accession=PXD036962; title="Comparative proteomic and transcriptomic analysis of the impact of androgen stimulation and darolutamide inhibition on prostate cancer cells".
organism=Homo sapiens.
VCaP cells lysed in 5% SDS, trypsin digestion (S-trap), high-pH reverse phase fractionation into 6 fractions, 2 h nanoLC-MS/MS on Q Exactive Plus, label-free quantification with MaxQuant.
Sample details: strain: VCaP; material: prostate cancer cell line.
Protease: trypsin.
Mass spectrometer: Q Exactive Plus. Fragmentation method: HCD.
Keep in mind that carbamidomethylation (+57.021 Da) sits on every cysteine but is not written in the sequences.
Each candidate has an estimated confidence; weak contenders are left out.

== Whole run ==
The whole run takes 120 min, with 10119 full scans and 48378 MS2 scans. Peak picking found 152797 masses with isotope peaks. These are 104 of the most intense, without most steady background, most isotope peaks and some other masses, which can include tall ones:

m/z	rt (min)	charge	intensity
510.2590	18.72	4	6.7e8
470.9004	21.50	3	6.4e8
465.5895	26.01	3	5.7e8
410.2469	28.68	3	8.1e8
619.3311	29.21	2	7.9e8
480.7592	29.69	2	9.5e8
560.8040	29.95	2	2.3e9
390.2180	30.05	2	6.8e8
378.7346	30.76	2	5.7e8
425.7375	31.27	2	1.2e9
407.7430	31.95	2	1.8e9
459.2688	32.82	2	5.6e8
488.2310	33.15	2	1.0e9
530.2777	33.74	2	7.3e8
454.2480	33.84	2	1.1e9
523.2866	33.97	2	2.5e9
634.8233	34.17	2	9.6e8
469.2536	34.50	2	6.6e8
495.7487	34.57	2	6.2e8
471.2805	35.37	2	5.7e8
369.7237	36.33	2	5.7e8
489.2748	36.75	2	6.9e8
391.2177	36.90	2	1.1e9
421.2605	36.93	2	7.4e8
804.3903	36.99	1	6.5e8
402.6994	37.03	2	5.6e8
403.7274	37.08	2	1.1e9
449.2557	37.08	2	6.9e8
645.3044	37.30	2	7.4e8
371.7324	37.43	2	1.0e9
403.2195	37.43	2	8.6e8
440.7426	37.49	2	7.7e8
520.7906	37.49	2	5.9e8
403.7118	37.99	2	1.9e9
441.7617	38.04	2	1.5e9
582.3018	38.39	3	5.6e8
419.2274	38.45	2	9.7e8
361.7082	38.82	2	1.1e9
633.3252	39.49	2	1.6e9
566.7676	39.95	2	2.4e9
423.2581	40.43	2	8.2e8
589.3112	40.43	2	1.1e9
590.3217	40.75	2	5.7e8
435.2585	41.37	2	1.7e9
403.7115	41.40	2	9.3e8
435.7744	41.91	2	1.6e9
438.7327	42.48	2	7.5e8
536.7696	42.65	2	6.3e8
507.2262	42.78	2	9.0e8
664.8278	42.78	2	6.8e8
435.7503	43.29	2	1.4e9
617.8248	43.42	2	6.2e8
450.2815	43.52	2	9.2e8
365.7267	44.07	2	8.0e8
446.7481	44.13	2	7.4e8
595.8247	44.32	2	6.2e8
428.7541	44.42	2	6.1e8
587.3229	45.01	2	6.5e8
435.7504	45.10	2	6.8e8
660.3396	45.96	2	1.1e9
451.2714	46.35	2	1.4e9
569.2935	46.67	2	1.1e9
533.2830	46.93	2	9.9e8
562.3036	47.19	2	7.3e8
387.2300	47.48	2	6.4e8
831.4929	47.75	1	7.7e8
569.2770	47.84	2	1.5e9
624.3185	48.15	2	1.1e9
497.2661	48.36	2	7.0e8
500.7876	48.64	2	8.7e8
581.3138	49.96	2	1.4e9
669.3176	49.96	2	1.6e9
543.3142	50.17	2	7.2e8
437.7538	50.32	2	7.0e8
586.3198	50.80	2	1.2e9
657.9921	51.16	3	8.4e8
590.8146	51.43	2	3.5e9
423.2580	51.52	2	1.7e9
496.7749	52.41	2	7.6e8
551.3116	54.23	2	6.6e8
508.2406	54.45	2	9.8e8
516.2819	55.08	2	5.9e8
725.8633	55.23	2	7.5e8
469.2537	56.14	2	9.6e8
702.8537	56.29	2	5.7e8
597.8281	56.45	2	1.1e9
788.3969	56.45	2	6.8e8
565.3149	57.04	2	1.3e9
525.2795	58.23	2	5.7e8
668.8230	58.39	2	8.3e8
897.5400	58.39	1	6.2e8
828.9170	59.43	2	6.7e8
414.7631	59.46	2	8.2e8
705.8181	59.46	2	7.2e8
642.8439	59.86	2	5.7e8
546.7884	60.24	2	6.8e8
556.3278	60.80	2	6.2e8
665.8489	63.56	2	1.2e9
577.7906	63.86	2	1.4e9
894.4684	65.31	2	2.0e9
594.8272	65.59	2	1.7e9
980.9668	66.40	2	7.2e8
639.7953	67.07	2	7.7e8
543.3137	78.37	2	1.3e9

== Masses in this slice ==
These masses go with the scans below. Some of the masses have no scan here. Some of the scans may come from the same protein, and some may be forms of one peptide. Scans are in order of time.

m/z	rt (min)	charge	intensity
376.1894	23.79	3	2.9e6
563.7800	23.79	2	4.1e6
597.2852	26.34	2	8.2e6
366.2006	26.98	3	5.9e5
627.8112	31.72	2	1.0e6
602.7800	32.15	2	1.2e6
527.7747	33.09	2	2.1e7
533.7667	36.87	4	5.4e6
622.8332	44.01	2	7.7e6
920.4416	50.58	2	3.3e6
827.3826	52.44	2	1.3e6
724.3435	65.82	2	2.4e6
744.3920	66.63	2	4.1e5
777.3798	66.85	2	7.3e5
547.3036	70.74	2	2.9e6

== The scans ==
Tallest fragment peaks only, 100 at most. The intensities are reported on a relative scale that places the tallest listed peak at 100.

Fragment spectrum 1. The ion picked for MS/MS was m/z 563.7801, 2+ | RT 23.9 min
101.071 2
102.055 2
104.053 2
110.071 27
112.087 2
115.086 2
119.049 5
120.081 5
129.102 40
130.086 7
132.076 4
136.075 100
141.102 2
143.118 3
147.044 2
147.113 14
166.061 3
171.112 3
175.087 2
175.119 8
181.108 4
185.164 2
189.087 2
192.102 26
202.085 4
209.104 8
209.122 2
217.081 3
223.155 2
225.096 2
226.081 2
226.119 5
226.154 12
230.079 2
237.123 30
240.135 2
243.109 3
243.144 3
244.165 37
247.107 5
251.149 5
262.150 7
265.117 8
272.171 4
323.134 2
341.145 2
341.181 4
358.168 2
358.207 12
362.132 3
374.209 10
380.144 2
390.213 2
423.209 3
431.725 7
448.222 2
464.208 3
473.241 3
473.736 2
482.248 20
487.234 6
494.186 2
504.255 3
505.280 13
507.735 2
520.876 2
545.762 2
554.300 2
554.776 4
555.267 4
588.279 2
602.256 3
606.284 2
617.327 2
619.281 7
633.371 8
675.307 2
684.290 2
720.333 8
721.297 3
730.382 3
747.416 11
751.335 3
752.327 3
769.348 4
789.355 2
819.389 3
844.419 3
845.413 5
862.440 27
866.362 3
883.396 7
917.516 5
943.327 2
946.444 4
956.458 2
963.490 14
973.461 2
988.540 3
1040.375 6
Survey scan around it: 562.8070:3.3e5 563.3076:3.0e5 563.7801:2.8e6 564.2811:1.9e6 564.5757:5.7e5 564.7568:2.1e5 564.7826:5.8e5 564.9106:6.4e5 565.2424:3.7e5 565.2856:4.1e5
Fragment annotation:
147.113  y1+
244.165  y2+
358.207  y3+
505.280  y4+
633.371  y5+
747.416  y6+
374.209  y6++
862.440  y7+
431.725  y7++
963.490  y8+
482.248  y8++
265.117  b2+
380.144  b3+
494.186  b4+
769.348  b6+
883.396  b7+
129.102  y1-H2O+
130.086  y1-NH3+
226.154  y2-H2O+
341.181  y3-NH3+
730.382  y6-NH3+
844.419  y7-H2O+
845.413  y7-NH3+
423.209  y7-NH3++
473.241  y8-H2O++
473.736  y8-NH3++
247.107  b2-H2O+
362.132  b3-H2O+
751.335  b6-H2O+
752.327  b6-NH3+
866.362  b7-NH3+
237.123  a2+
554.776  precursor-H2O++
555.267  precursor-NH3++
189.087  int. TD-CO
217.081  int. TD
230.079  int. DN
243.144  int. NK
390.213  int. NKF
504.255  int. NKFN
120.081  F immonium
136.075  Y immonium
Sequences that fit:
- YTDNKFNPK, probability 0.99
From: Ras-related protein Rab-27B (RAB27B, O00194)

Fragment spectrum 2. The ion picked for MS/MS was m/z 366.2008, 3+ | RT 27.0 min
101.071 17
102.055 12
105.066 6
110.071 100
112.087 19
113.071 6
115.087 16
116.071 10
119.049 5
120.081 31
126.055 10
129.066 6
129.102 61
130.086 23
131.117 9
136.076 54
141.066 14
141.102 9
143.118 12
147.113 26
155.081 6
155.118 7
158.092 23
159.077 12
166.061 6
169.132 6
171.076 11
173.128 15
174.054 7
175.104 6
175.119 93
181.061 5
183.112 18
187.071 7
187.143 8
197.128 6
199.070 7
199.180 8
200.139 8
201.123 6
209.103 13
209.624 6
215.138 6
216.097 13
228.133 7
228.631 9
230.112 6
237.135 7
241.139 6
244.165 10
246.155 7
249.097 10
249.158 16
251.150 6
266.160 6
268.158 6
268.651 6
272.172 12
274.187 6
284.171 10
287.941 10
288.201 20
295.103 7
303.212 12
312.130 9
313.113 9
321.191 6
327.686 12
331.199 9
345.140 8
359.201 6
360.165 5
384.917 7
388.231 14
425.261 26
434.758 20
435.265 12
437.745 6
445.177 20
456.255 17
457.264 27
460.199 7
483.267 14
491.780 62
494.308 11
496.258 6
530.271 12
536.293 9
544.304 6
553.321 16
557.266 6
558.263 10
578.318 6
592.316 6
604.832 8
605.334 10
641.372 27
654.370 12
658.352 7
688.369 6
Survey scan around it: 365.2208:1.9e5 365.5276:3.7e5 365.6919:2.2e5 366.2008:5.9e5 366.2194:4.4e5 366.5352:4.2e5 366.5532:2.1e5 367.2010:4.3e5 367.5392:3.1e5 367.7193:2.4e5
Fragment annotation:
175.119  y1+
288.201  y2+
425.261  y3+
553.321  y4+
654.370  y5+
327.686  y5++
216.097  b2+
158.092  y1-NH3+
536.293  y4-NH3+
268.651  y4-NH3++
199.070  b2-NH3+
312.130  b3-H2O+
313.113  b3-NH3+
101.071  a1+
110.071  H immonium
112.087  R-NH3 immonium
Sequences that fit:
- QSNLTQHLR, probability 0.99
From: Zinc finger protein 501 (ZNF501, Q96CX3)

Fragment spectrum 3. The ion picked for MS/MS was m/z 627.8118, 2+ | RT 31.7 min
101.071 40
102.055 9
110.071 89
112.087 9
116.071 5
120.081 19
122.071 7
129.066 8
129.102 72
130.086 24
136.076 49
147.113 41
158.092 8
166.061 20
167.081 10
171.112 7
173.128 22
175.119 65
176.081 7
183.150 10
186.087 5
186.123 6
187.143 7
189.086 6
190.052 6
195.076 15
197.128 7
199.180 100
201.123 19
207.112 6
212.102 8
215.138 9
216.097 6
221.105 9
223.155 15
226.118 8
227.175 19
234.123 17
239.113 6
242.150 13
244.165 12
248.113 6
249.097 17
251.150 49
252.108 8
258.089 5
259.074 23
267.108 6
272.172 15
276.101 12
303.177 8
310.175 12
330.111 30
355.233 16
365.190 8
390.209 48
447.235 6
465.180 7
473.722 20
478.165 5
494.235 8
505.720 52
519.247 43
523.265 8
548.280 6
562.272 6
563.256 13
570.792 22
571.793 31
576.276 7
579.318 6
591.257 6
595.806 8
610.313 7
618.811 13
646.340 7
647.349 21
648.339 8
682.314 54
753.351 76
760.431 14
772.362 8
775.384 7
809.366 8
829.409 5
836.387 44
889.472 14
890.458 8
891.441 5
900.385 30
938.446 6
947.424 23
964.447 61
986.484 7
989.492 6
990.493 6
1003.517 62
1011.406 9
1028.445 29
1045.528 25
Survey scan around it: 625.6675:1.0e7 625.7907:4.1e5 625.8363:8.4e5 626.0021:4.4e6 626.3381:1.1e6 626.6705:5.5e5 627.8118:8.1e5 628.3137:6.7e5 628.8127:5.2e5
Fragment annotation:
175.119  y1+
303.177  y2+
390.209  y3+
519.247  y4+
682.314  y5+
753.351  y6+
900.385  y7+
1028.445  y8+
227.175  b2+
355.233  b3+
158.092  y1-NH3+
836.387  y7-CH4SO+
964.447  y8-CH4SO+
505.720  y8-H2O++
199.180  a2+
595.806  precursor-CH4SO++
101.071  Q immonium
102.055  E immonium
112.087  R-NH3 immonium
136.076  Y immonium
Sequences that fit:
- LIQM(+15.99)AYESQR, probability 0.99
From: E3 ubiquitin-protein ligase LRSAM1 (LRSAM1, Q6UWE0)
Looks chimeric with: NIHESVSAQIR/2 at m/z 627.33, with b3+ 365.190, b4+ 494.235, y7+ 760.431, y8+ 889.472

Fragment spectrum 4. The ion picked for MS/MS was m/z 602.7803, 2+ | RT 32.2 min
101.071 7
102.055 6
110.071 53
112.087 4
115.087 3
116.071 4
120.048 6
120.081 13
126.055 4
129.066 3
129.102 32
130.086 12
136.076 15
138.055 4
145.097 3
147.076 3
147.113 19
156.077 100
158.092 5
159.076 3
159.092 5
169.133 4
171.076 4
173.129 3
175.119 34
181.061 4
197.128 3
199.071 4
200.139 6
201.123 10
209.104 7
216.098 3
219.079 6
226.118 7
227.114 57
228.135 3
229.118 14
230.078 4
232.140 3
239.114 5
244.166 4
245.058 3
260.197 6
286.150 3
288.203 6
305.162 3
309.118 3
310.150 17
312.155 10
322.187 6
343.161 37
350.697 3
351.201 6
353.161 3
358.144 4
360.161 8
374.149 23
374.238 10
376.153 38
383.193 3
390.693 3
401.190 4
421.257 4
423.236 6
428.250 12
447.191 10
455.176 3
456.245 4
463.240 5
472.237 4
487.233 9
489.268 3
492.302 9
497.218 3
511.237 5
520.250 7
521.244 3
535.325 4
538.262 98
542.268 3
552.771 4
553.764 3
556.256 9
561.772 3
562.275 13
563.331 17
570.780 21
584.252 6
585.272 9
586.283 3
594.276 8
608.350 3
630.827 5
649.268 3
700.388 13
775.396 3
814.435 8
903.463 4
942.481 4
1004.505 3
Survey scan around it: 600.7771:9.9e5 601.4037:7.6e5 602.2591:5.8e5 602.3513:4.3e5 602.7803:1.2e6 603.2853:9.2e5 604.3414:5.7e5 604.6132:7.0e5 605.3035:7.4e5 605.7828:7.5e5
Fragment annotation:
175.119  y1+
322.187  y2+
421.257  y3+
563.331  y5+
700.388  y6+
350.697  y6++
814.435  y7+
942.481  y8+
158.092  y1-NH3+
305.162  y2-NH3+
463.240  y8-NH3++
199.071  b2-CH4SO+
245.058  b2-H2O+
649.268  b6-CH4SO+
570.780  precursor-CH4SO++
101.071  Q immonium
110.071  H immonium
112.087  R-NH3 immonium
120.081  F immonium
Sequences that fit:
- (+27.99)-SM(+15.99)QNHAAVFR, probability 0.75
From: Succinate dehydrogenase [ubiquinone] flavoprotein subunit, mitochondrial (SDHA, P31040), if the peptide is right

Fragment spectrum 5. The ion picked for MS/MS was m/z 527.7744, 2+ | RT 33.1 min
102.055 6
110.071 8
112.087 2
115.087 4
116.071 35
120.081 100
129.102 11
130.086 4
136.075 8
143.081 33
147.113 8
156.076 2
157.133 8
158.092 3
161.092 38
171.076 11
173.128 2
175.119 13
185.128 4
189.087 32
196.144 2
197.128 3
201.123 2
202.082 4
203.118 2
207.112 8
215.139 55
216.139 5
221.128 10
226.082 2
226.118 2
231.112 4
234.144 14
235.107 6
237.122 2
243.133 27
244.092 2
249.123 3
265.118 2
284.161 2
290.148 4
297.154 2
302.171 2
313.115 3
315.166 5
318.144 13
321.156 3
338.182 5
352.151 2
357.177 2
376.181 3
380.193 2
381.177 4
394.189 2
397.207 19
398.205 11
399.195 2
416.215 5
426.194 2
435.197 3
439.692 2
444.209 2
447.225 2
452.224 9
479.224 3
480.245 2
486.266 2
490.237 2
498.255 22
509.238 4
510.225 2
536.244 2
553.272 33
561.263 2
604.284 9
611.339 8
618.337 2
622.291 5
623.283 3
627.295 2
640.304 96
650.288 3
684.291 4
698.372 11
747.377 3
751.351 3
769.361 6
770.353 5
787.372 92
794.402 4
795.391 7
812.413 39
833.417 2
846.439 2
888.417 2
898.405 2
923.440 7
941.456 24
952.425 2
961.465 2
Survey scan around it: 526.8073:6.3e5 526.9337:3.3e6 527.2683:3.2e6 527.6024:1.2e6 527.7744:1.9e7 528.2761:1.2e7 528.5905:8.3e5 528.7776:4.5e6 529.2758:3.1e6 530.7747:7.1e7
Fragment annotation:
147.113  y1+
234.144  y2+
397.207  y3+
498.255  y4+
611.339  y5+
698.372  y6+
812.413  y7+
941.456  y8+
243.133  b2+
357.177  b3+
444.209  b4+
129.102  y1-H2O+
130.086  y1-NH3+
480.245  y4-H2O+
794.402  y7-H2O+
795.391  y7-NH3+
923.440  y8-H2O+
426.194  b4-H2O+
215.139  a2+
416.215  a4+
284.161  int. SLT-H2O
297.154  int. NSL-H2O
302.171  int. SLT
315.166  int. NSL
352.151  int. TYS
102.055  E immonium
136.075  Y immonium
Sequences that fit:
- IENSLTYSK, probability 0.99
From: ELMO domain-containing protein 2 (ELMOD2, Q8IZ81)

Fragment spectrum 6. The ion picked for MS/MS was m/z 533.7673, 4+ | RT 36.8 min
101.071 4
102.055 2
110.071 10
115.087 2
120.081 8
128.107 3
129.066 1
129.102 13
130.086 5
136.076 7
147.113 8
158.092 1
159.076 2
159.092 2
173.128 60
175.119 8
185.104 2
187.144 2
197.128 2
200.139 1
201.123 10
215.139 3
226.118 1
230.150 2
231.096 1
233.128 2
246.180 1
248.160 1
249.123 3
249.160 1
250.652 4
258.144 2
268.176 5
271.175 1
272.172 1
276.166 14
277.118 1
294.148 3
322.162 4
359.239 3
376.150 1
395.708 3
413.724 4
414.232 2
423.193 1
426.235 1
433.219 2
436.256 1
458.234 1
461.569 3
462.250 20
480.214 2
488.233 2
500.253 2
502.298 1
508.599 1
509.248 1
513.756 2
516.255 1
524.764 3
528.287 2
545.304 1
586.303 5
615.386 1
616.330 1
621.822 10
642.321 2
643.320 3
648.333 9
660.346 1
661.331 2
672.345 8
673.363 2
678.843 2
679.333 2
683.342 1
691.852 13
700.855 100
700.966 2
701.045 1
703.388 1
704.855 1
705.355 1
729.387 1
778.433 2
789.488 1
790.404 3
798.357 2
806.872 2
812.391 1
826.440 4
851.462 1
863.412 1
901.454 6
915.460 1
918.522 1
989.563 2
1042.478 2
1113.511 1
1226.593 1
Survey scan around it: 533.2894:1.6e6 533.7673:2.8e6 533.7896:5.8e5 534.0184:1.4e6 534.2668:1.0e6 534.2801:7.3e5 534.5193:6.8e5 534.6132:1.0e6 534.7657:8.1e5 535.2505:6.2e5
Fragment annotation:
147.113  y1+
294.148  y2+
915.460  y7+
458.234  y7++
660.346  b5+
806.872  b13++
863.412  b14++
129.102  y1-H2O+
130.086  y1-NH3+
230.150  y2-CH4SO+
277.118  y2-NH3+
851.462  y7-CH4SO+
426.235  y7-CH4SO++
268.176  b2-NH3+
528.287  b4-NH3+
643.320  b5-NH3+
322.162  b5-NH3++
423.193  b7-NH3++
480.214  b8-NH3++
798.357  b13-NH3++
101.071  Q immonium
102.055  E immonium
110.071  H immonium
136.076  Y immonium
Sequences that fit:
- KRPYDSDNLQHEELLM(+15.99)K, probability 0.90
From: ELMO domain-containing protein 2 (ELMOD2, Q8IZ81)

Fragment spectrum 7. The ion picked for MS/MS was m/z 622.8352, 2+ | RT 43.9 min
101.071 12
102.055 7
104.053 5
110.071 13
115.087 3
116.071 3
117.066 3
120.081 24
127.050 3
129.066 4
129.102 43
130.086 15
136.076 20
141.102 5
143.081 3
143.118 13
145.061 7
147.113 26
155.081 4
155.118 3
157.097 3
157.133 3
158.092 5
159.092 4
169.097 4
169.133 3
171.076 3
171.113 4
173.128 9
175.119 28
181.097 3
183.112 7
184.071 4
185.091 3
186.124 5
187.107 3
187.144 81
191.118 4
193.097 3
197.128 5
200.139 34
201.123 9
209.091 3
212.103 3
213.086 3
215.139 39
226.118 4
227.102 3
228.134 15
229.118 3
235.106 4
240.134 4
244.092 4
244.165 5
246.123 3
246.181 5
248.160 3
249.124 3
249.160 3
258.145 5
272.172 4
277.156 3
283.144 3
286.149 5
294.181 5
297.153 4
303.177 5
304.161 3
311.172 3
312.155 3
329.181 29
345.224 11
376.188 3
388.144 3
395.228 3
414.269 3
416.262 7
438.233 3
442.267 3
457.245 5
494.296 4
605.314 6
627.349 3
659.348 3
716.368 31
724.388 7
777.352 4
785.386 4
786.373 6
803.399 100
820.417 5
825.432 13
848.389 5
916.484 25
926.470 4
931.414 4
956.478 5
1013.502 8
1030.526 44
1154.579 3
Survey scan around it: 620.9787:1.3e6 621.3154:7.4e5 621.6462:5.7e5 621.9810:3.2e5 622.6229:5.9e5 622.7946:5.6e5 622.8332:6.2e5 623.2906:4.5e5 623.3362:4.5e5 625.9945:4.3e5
Fragment annotation:
175.119  y1+
303.177  y2+
416.262  y3+
659.348  y5+
716.368  y6+
803.399  y7+
916.484  y8+
1030.526  y9+
215.139  b2+
329.181  b3+
442.267  b4+
158.092  y1-NH3+
286.149  y2-NH3+
785.386  y7-H2O+
786.373  y7-NH3+
1013.502  y9-NH3+
197.128  b2-H2O+
311.172  b3-H2O+
312.155  b3-NH3+
187.144  a2+
414.269  a4+
117.066  int. SG-CO
127.050  int. SG-H2O
145.061  int. SG
173.128  int. IS-CO
183.112  int. IS-H2O
200.139  int. LN-CO
201.123  int. IS
228.134  int. LN
240.134  int. ISG-H2O
244.092  int. NE
258.145  int. ISG
388.144  int. SGNE
101.071  Q immonium
102.055  E immonium
Sequences that fit:
- TLNISGNEIQR, probability 0.99
From: E3 ubiquitin-protein ligase LRSAM1 (LRSAM1, Q6UWE0)

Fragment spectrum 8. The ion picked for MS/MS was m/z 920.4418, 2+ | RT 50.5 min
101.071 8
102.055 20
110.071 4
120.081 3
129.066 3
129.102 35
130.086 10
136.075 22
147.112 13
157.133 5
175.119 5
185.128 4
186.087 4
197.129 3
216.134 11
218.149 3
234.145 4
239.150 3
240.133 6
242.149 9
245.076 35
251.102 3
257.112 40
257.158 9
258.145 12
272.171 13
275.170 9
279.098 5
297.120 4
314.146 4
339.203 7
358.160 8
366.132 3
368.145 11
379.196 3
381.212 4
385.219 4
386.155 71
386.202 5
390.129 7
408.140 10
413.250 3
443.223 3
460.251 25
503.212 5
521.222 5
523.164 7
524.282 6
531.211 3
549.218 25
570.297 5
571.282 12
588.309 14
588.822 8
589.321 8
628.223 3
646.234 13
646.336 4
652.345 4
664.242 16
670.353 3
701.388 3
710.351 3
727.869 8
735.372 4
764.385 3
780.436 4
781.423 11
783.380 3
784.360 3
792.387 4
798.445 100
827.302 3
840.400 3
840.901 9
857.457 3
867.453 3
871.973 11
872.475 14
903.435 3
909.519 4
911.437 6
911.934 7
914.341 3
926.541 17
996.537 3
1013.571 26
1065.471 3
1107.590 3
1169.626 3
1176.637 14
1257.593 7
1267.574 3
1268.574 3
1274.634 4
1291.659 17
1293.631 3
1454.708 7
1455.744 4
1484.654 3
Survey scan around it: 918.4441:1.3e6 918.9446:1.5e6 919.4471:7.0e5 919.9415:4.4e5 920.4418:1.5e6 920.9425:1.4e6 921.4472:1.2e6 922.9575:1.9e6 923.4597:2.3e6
Fragment annotation:
147.112  y1+
275.170  y2+
460.251  y4+
588.309  y5+
701.388  y6+
798.445  y7+
926.541  y8+
1013.571  y9+
1176.637  y10+
588.822  y10++
1291.659  y11+
646.336  y11++
727.869  y12++
792.387  y13++
257.112  b2+
386.155  b3+
549.218  b4+
664.242  b5+
827.302  b6+
914.341  b7+
129.102  y1-H2O+
130.086  y1-NH3+
257.158  y2-H2O+
258.145  y2-NH3+
385.219  y3-H2O+
386.202  y3-NH3+
443.223  y4-NH3+
571.282  y5-NH3+
781.423  y7-NH3+
909.519  y8-NH3+
996.537  y9-NH3+
1274.634  y11-NH3+
783.380  y13-H2O++
840.901  y14-H2O++
368.145  b3-H2O+
531.211  b4-H2O+
646.234  b5-H2O+
358.160  a3+
521.222  a4+
911.437  precursor-H2O++
911.934  precursor-NH3++
186.087  int. QG
216.134  int. SK
242.149  int. IQ
245.076  int. DE
251.102  int. YS
279.098  int. YD
314.146  int. QGQ
339.203  int. PIQ
366.132  int. DYS
379.196  int. YSK
390.129  int. DEY-H2O
408.140  int. DEY
523.164  int. DEYD
524.282  int. PIQGQ
652.345  int. PIQGQQ
101.071  Q immonium
102.055  E immonium
136.075  Y immonium
589.321  y10++ isotope
Sequences that fit:
- (+27.99)-IDEYDYSKPIQGQQK, probability 0.85
From: Succinate dehydrogenase [ubiquinone] flavoprotein subunit, mitochondrial (SDHA, P31040)

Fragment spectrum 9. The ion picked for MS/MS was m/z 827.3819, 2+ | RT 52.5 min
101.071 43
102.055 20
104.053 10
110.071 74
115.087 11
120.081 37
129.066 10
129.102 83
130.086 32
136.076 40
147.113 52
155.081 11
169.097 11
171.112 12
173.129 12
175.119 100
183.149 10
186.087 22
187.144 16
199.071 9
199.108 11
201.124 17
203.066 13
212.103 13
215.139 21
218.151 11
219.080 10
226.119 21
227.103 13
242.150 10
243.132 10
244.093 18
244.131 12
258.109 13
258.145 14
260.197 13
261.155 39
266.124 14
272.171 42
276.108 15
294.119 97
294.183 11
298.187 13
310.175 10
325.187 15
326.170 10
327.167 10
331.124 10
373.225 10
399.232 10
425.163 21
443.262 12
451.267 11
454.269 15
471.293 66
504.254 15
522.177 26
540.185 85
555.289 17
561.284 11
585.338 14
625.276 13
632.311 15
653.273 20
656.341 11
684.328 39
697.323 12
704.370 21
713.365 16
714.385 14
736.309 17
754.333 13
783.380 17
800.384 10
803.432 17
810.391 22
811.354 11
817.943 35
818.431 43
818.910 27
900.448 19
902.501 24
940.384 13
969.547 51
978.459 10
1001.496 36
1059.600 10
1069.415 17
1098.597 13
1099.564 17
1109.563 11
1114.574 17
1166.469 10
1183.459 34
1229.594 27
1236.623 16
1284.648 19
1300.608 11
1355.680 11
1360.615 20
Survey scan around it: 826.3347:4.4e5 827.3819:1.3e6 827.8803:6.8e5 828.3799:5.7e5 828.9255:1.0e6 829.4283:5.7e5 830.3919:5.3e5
Fragment annotation:
147.113  y1+
261.155  y2+
471.293  y4+
585.338  y5+
714.385  y6+
900.448  y8+
1001.496  y9+
1114.574  y10+
1229.594  y11+
1360.615  y12+
294.119  b2+
425.163  b3+
540.185  b4+
653.273  b5+
754.333  b6+
811.354  b7+
940.384  b8+
1069.415  b9+
1183.459  b10+
129.102  y1-H2O+
130.086  y1-NH3+
244.131  y2-NH3+
454.269  y4-NH3+
276.108  b2-H2O+
522.177  b4-H2O+
736.309  b6-H2O+
129.066  a1+
266.124  a2+
625.276  a5+
325.187  int. NPL
101.071  Q immonium
102.055  E immonium
104.053  M immonium
110.071  H immonium
Sequences that fit:
- (+27.99)-QHMDITGEENPLNK, probability 0.85
From: Aminopeptidase B (RNPEP, Q9H4A4)

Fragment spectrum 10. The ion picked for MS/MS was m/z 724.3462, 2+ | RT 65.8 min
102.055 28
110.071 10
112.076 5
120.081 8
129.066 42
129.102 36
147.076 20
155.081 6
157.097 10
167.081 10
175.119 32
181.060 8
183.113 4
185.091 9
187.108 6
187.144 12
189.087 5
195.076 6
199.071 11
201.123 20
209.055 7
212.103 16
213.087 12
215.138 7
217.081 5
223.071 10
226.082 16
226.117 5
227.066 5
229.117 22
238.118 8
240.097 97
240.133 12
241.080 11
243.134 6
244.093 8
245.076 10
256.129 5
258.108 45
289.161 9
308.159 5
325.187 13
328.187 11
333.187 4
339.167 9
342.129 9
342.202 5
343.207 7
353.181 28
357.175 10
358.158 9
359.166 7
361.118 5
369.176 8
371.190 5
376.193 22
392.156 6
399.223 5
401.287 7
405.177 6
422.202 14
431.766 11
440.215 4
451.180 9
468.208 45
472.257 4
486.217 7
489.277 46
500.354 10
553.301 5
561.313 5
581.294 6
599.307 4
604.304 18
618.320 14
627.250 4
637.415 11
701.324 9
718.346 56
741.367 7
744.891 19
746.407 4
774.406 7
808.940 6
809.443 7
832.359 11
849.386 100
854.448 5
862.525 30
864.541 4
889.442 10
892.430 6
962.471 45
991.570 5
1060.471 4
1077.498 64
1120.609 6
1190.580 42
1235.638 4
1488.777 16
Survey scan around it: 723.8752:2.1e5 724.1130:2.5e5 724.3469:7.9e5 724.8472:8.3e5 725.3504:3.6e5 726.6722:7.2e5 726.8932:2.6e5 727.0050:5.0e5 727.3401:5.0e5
Fragment annotation:
175.119  y1+
289.161  y2+
376.193  y3+
489.277  y4+
604.304  y5+
718.346  y6+
849.386  y7+
962.471  y8+
1077.498  y9+
1190.580  y10+
258.108  b2+
371.190  b3+
486.217  b4+
599.307  b5+
359.166  y3-NH3+
701.324  y6-NH3+
832.359  y7-NH3+
1060.471  y9-NH3+
240.097  b2-H2O+
241.080  b2-NH3+
353.181  b3-H2O+
468.208  b4-H2O+
581.294  b5-H2O+
102.055  a1+
183.113  int. LS-H2O
201.123  int. LS
229.117  int. LD
342.202  int. LDI
357.175  int. QLD
361.118  int. MND
Sequences that fit:
- EQLDIMNDLSNR, probability 0.99
From: Tripartite motif-containing protein 14 (TRIM14, Q14142)

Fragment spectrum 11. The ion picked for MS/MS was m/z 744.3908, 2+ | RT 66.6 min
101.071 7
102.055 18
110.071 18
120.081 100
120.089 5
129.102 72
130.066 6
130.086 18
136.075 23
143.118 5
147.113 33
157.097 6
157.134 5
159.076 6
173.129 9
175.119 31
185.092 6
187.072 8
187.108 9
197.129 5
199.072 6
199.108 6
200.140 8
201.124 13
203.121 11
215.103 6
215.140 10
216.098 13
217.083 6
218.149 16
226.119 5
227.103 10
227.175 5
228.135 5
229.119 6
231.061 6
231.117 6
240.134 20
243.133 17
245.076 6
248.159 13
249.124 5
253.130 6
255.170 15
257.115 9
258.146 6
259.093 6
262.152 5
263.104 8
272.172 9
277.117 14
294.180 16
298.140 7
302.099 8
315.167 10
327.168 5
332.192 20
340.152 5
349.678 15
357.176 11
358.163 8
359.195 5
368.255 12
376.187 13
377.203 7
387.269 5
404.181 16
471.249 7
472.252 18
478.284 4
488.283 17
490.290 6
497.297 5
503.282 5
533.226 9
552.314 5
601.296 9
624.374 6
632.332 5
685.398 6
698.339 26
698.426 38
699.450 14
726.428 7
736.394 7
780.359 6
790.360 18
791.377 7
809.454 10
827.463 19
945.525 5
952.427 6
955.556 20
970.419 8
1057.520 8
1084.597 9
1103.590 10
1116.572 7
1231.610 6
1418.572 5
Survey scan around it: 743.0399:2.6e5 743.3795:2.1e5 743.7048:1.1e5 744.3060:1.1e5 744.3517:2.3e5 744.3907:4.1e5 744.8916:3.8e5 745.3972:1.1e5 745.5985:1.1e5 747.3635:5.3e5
Fragment annotation:
147.113  y1+
218.149  y2+
332.192  y3+
488.283  y5+
698.426  y7+
827.463  y8+
955.556  y9+
478.284  y9++
1084.597  y10+
257.115  b2+
404.181  b3+
533.226  b4+
790.360  b6+
1057.520  b9+
129.102  y1-H2O+
130.086  y1-NH3+
200.140  y2-H2O+
201.124  y2-NH3+
315.167  y3-NH3+
471.249  y5-NH3+
809.454  y8-H2O+
229.119  a2+
376.187  a3+
552.314  int. PLGVNA
102.055  E immonium
120.081  F immonium
Sequences that fit:
- (+27.99)-IDFEKEPLGVNAK, probability 0.90
From: Cytoplasmic aconitate hydratase (ACO1, P21399)

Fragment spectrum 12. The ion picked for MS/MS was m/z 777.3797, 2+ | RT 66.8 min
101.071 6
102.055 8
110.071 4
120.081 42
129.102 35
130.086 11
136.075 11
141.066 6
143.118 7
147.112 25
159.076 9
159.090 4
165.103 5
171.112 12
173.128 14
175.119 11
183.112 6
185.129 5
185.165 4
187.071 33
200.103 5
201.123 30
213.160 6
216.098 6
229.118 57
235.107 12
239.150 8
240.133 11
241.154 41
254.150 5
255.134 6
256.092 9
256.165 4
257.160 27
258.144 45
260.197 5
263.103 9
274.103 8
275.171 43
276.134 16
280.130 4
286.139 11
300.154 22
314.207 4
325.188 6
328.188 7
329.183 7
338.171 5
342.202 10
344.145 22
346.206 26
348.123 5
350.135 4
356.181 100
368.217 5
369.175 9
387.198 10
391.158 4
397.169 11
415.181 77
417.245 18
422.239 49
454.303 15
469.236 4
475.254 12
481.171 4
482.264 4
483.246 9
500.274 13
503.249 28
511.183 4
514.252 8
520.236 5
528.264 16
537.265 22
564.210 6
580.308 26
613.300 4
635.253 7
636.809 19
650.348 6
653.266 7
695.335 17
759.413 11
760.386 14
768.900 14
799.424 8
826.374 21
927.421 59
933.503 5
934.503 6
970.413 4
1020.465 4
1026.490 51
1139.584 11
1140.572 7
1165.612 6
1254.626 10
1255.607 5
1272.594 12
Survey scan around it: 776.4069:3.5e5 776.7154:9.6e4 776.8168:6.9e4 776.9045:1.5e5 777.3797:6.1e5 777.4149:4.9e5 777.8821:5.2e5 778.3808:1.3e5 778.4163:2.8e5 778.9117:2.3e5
Fragment annotation:
147.112  y1+
275.171  y2+
346.206  y3+
417.245  y4+
580.308  y5+
695.335  y6+
826.374  y7+
927.421  y8+
1026.490  y9+
187.071  b2+
300.154  b3+
415.181  b4+
528.264  b5+
129.102  y1-H2O+
130.086  y1-NH3+
257.160  y2-H2O+
258.144  y2-NH3+
329.183  y3-NH3+
397.169  b4-H2O+
159.076  a2+
500.274  a5+
314.207  int. IVT
328.188  int. DIV
342.202  int. LDI
344.145  int. DLD
348.123  int. TMD
350.135  int. DYA
481.171  int. MDYA
511.183  int. TMDY
101.071  Q immonium
136.075  Y immonium
Sequences that fit:
- ADLDIVTMDYAAQK, probability 0.99
From: tRNA pseudouridine(38/39) synthase (PUS3, Q9BZE2)

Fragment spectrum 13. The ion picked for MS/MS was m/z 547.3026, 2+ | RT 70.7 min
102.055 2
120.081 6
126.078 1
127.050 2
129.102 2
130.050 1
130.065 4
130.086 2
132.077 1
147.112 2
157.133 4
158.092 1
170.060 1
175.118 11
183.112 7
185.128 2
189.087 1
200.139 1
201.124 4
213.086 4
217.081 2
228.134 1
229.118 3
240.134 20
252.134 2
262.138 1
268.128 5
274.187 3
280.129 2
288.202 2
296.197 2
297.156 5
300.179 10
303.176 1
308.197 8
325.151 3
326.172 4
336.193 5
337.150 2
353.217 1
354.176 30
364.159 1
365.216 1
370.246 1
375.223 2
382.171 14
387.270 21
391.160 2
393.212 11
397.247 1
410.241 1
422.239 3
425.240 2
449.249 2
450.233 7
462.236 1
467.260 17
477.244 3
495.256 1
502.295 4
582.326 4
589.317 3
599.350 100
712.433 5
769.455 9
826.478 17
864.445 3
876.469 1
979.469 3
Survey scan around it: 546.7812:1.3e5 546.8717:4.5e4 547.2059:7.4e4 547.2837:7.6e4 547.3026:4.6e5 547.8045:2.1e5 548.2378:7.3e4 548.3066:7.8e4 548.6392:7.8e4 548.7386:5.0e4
Fragment annotation:
175.118  y1+
274.187  y2+
387.270  y3+
502.295  y4+
599.350  y5+
300.179  y5++
712.433  y6+
769.455  y7+
826.478  y8+
268.128  b3+
325.151  b4+
382.171  b5+
495.256  b6+
158.092  y1-NH3+
370.246  y3-NH3+
582.326  y5-NH3+
364.159  b5-H2O+
477.244  b6-H2O+
127.050  a2+
240.134  a3+
297.156  a4+
354.176  a5+
467.260  a6+
201.124  int. DI-CO
213.086  int. PD
228.134  int. GLG
229.118  int. DI
326.172  int. LPD
425.240  int. PDIV
Sequences that fit:
- D(-18.01)GLGGLPDIVR, probability 0.85
From: Ubiquitin carboxyl-terminal hydrolase 5 (USP5, P45974)

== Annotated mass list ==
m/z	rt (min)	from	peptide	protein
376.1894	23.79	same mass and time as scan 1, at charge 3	YTDNKFNPK	RAB27B
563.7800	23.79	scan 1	YTDNKFNPK	RAB27B
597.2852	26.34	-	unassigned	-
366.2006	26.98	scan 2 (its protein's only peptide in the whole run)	QSNLTQHLR	ZNF501 (rests on one peptide)
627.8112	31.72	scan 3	LIQM(+15.99)AYESQR	LRSAM1
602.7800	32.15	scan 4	(+27.99)-SM(+15.99)QNHAAVFR (uncertain)	SDHA, if the peptide is right
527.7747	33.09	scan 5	IENSLTYSK	ELMOD2
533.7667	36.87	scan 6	KRPYDSDNLQHEELLM(+15.99)K	ELMOD2
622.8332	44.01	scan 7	TLNISGNEIQR	LRSAM1
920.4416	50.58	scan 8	(+27.99)-IDEYDYSKPIQGQQK	SDHA
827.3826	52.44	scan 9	(+27.99)-QHMDITGEENPLNK	RNPEP
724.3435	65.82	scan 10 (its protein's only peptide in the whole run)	EQLDIMNDLSNR	TRIM14 (rests on one peptide)
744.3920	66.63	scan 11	(+27.99)-IDFEKEPLGVNAK	ACO1
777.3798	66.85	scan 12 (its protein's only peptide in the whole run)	ADLDIVTMDYAAQK	PUS3 (rests on one peptide)
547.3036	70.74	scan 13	D(-18.01)GLGGLPDIVR	USP5

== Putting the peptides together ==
- Scans 3 and 7: 2 peptides of E3 ubiquitin-protein ligase LRSAM1 (LRSAM1, Q6UWE0). These scans cover residues 154-164 and 401-410 of its 723 residues.
- Scans 5 and 6: 2 peptides of ELMO domain-containing protein 2 (ELMOD2, Q8IZ81). These scans cover residues 47-55 and 117-133 of its 293 residues.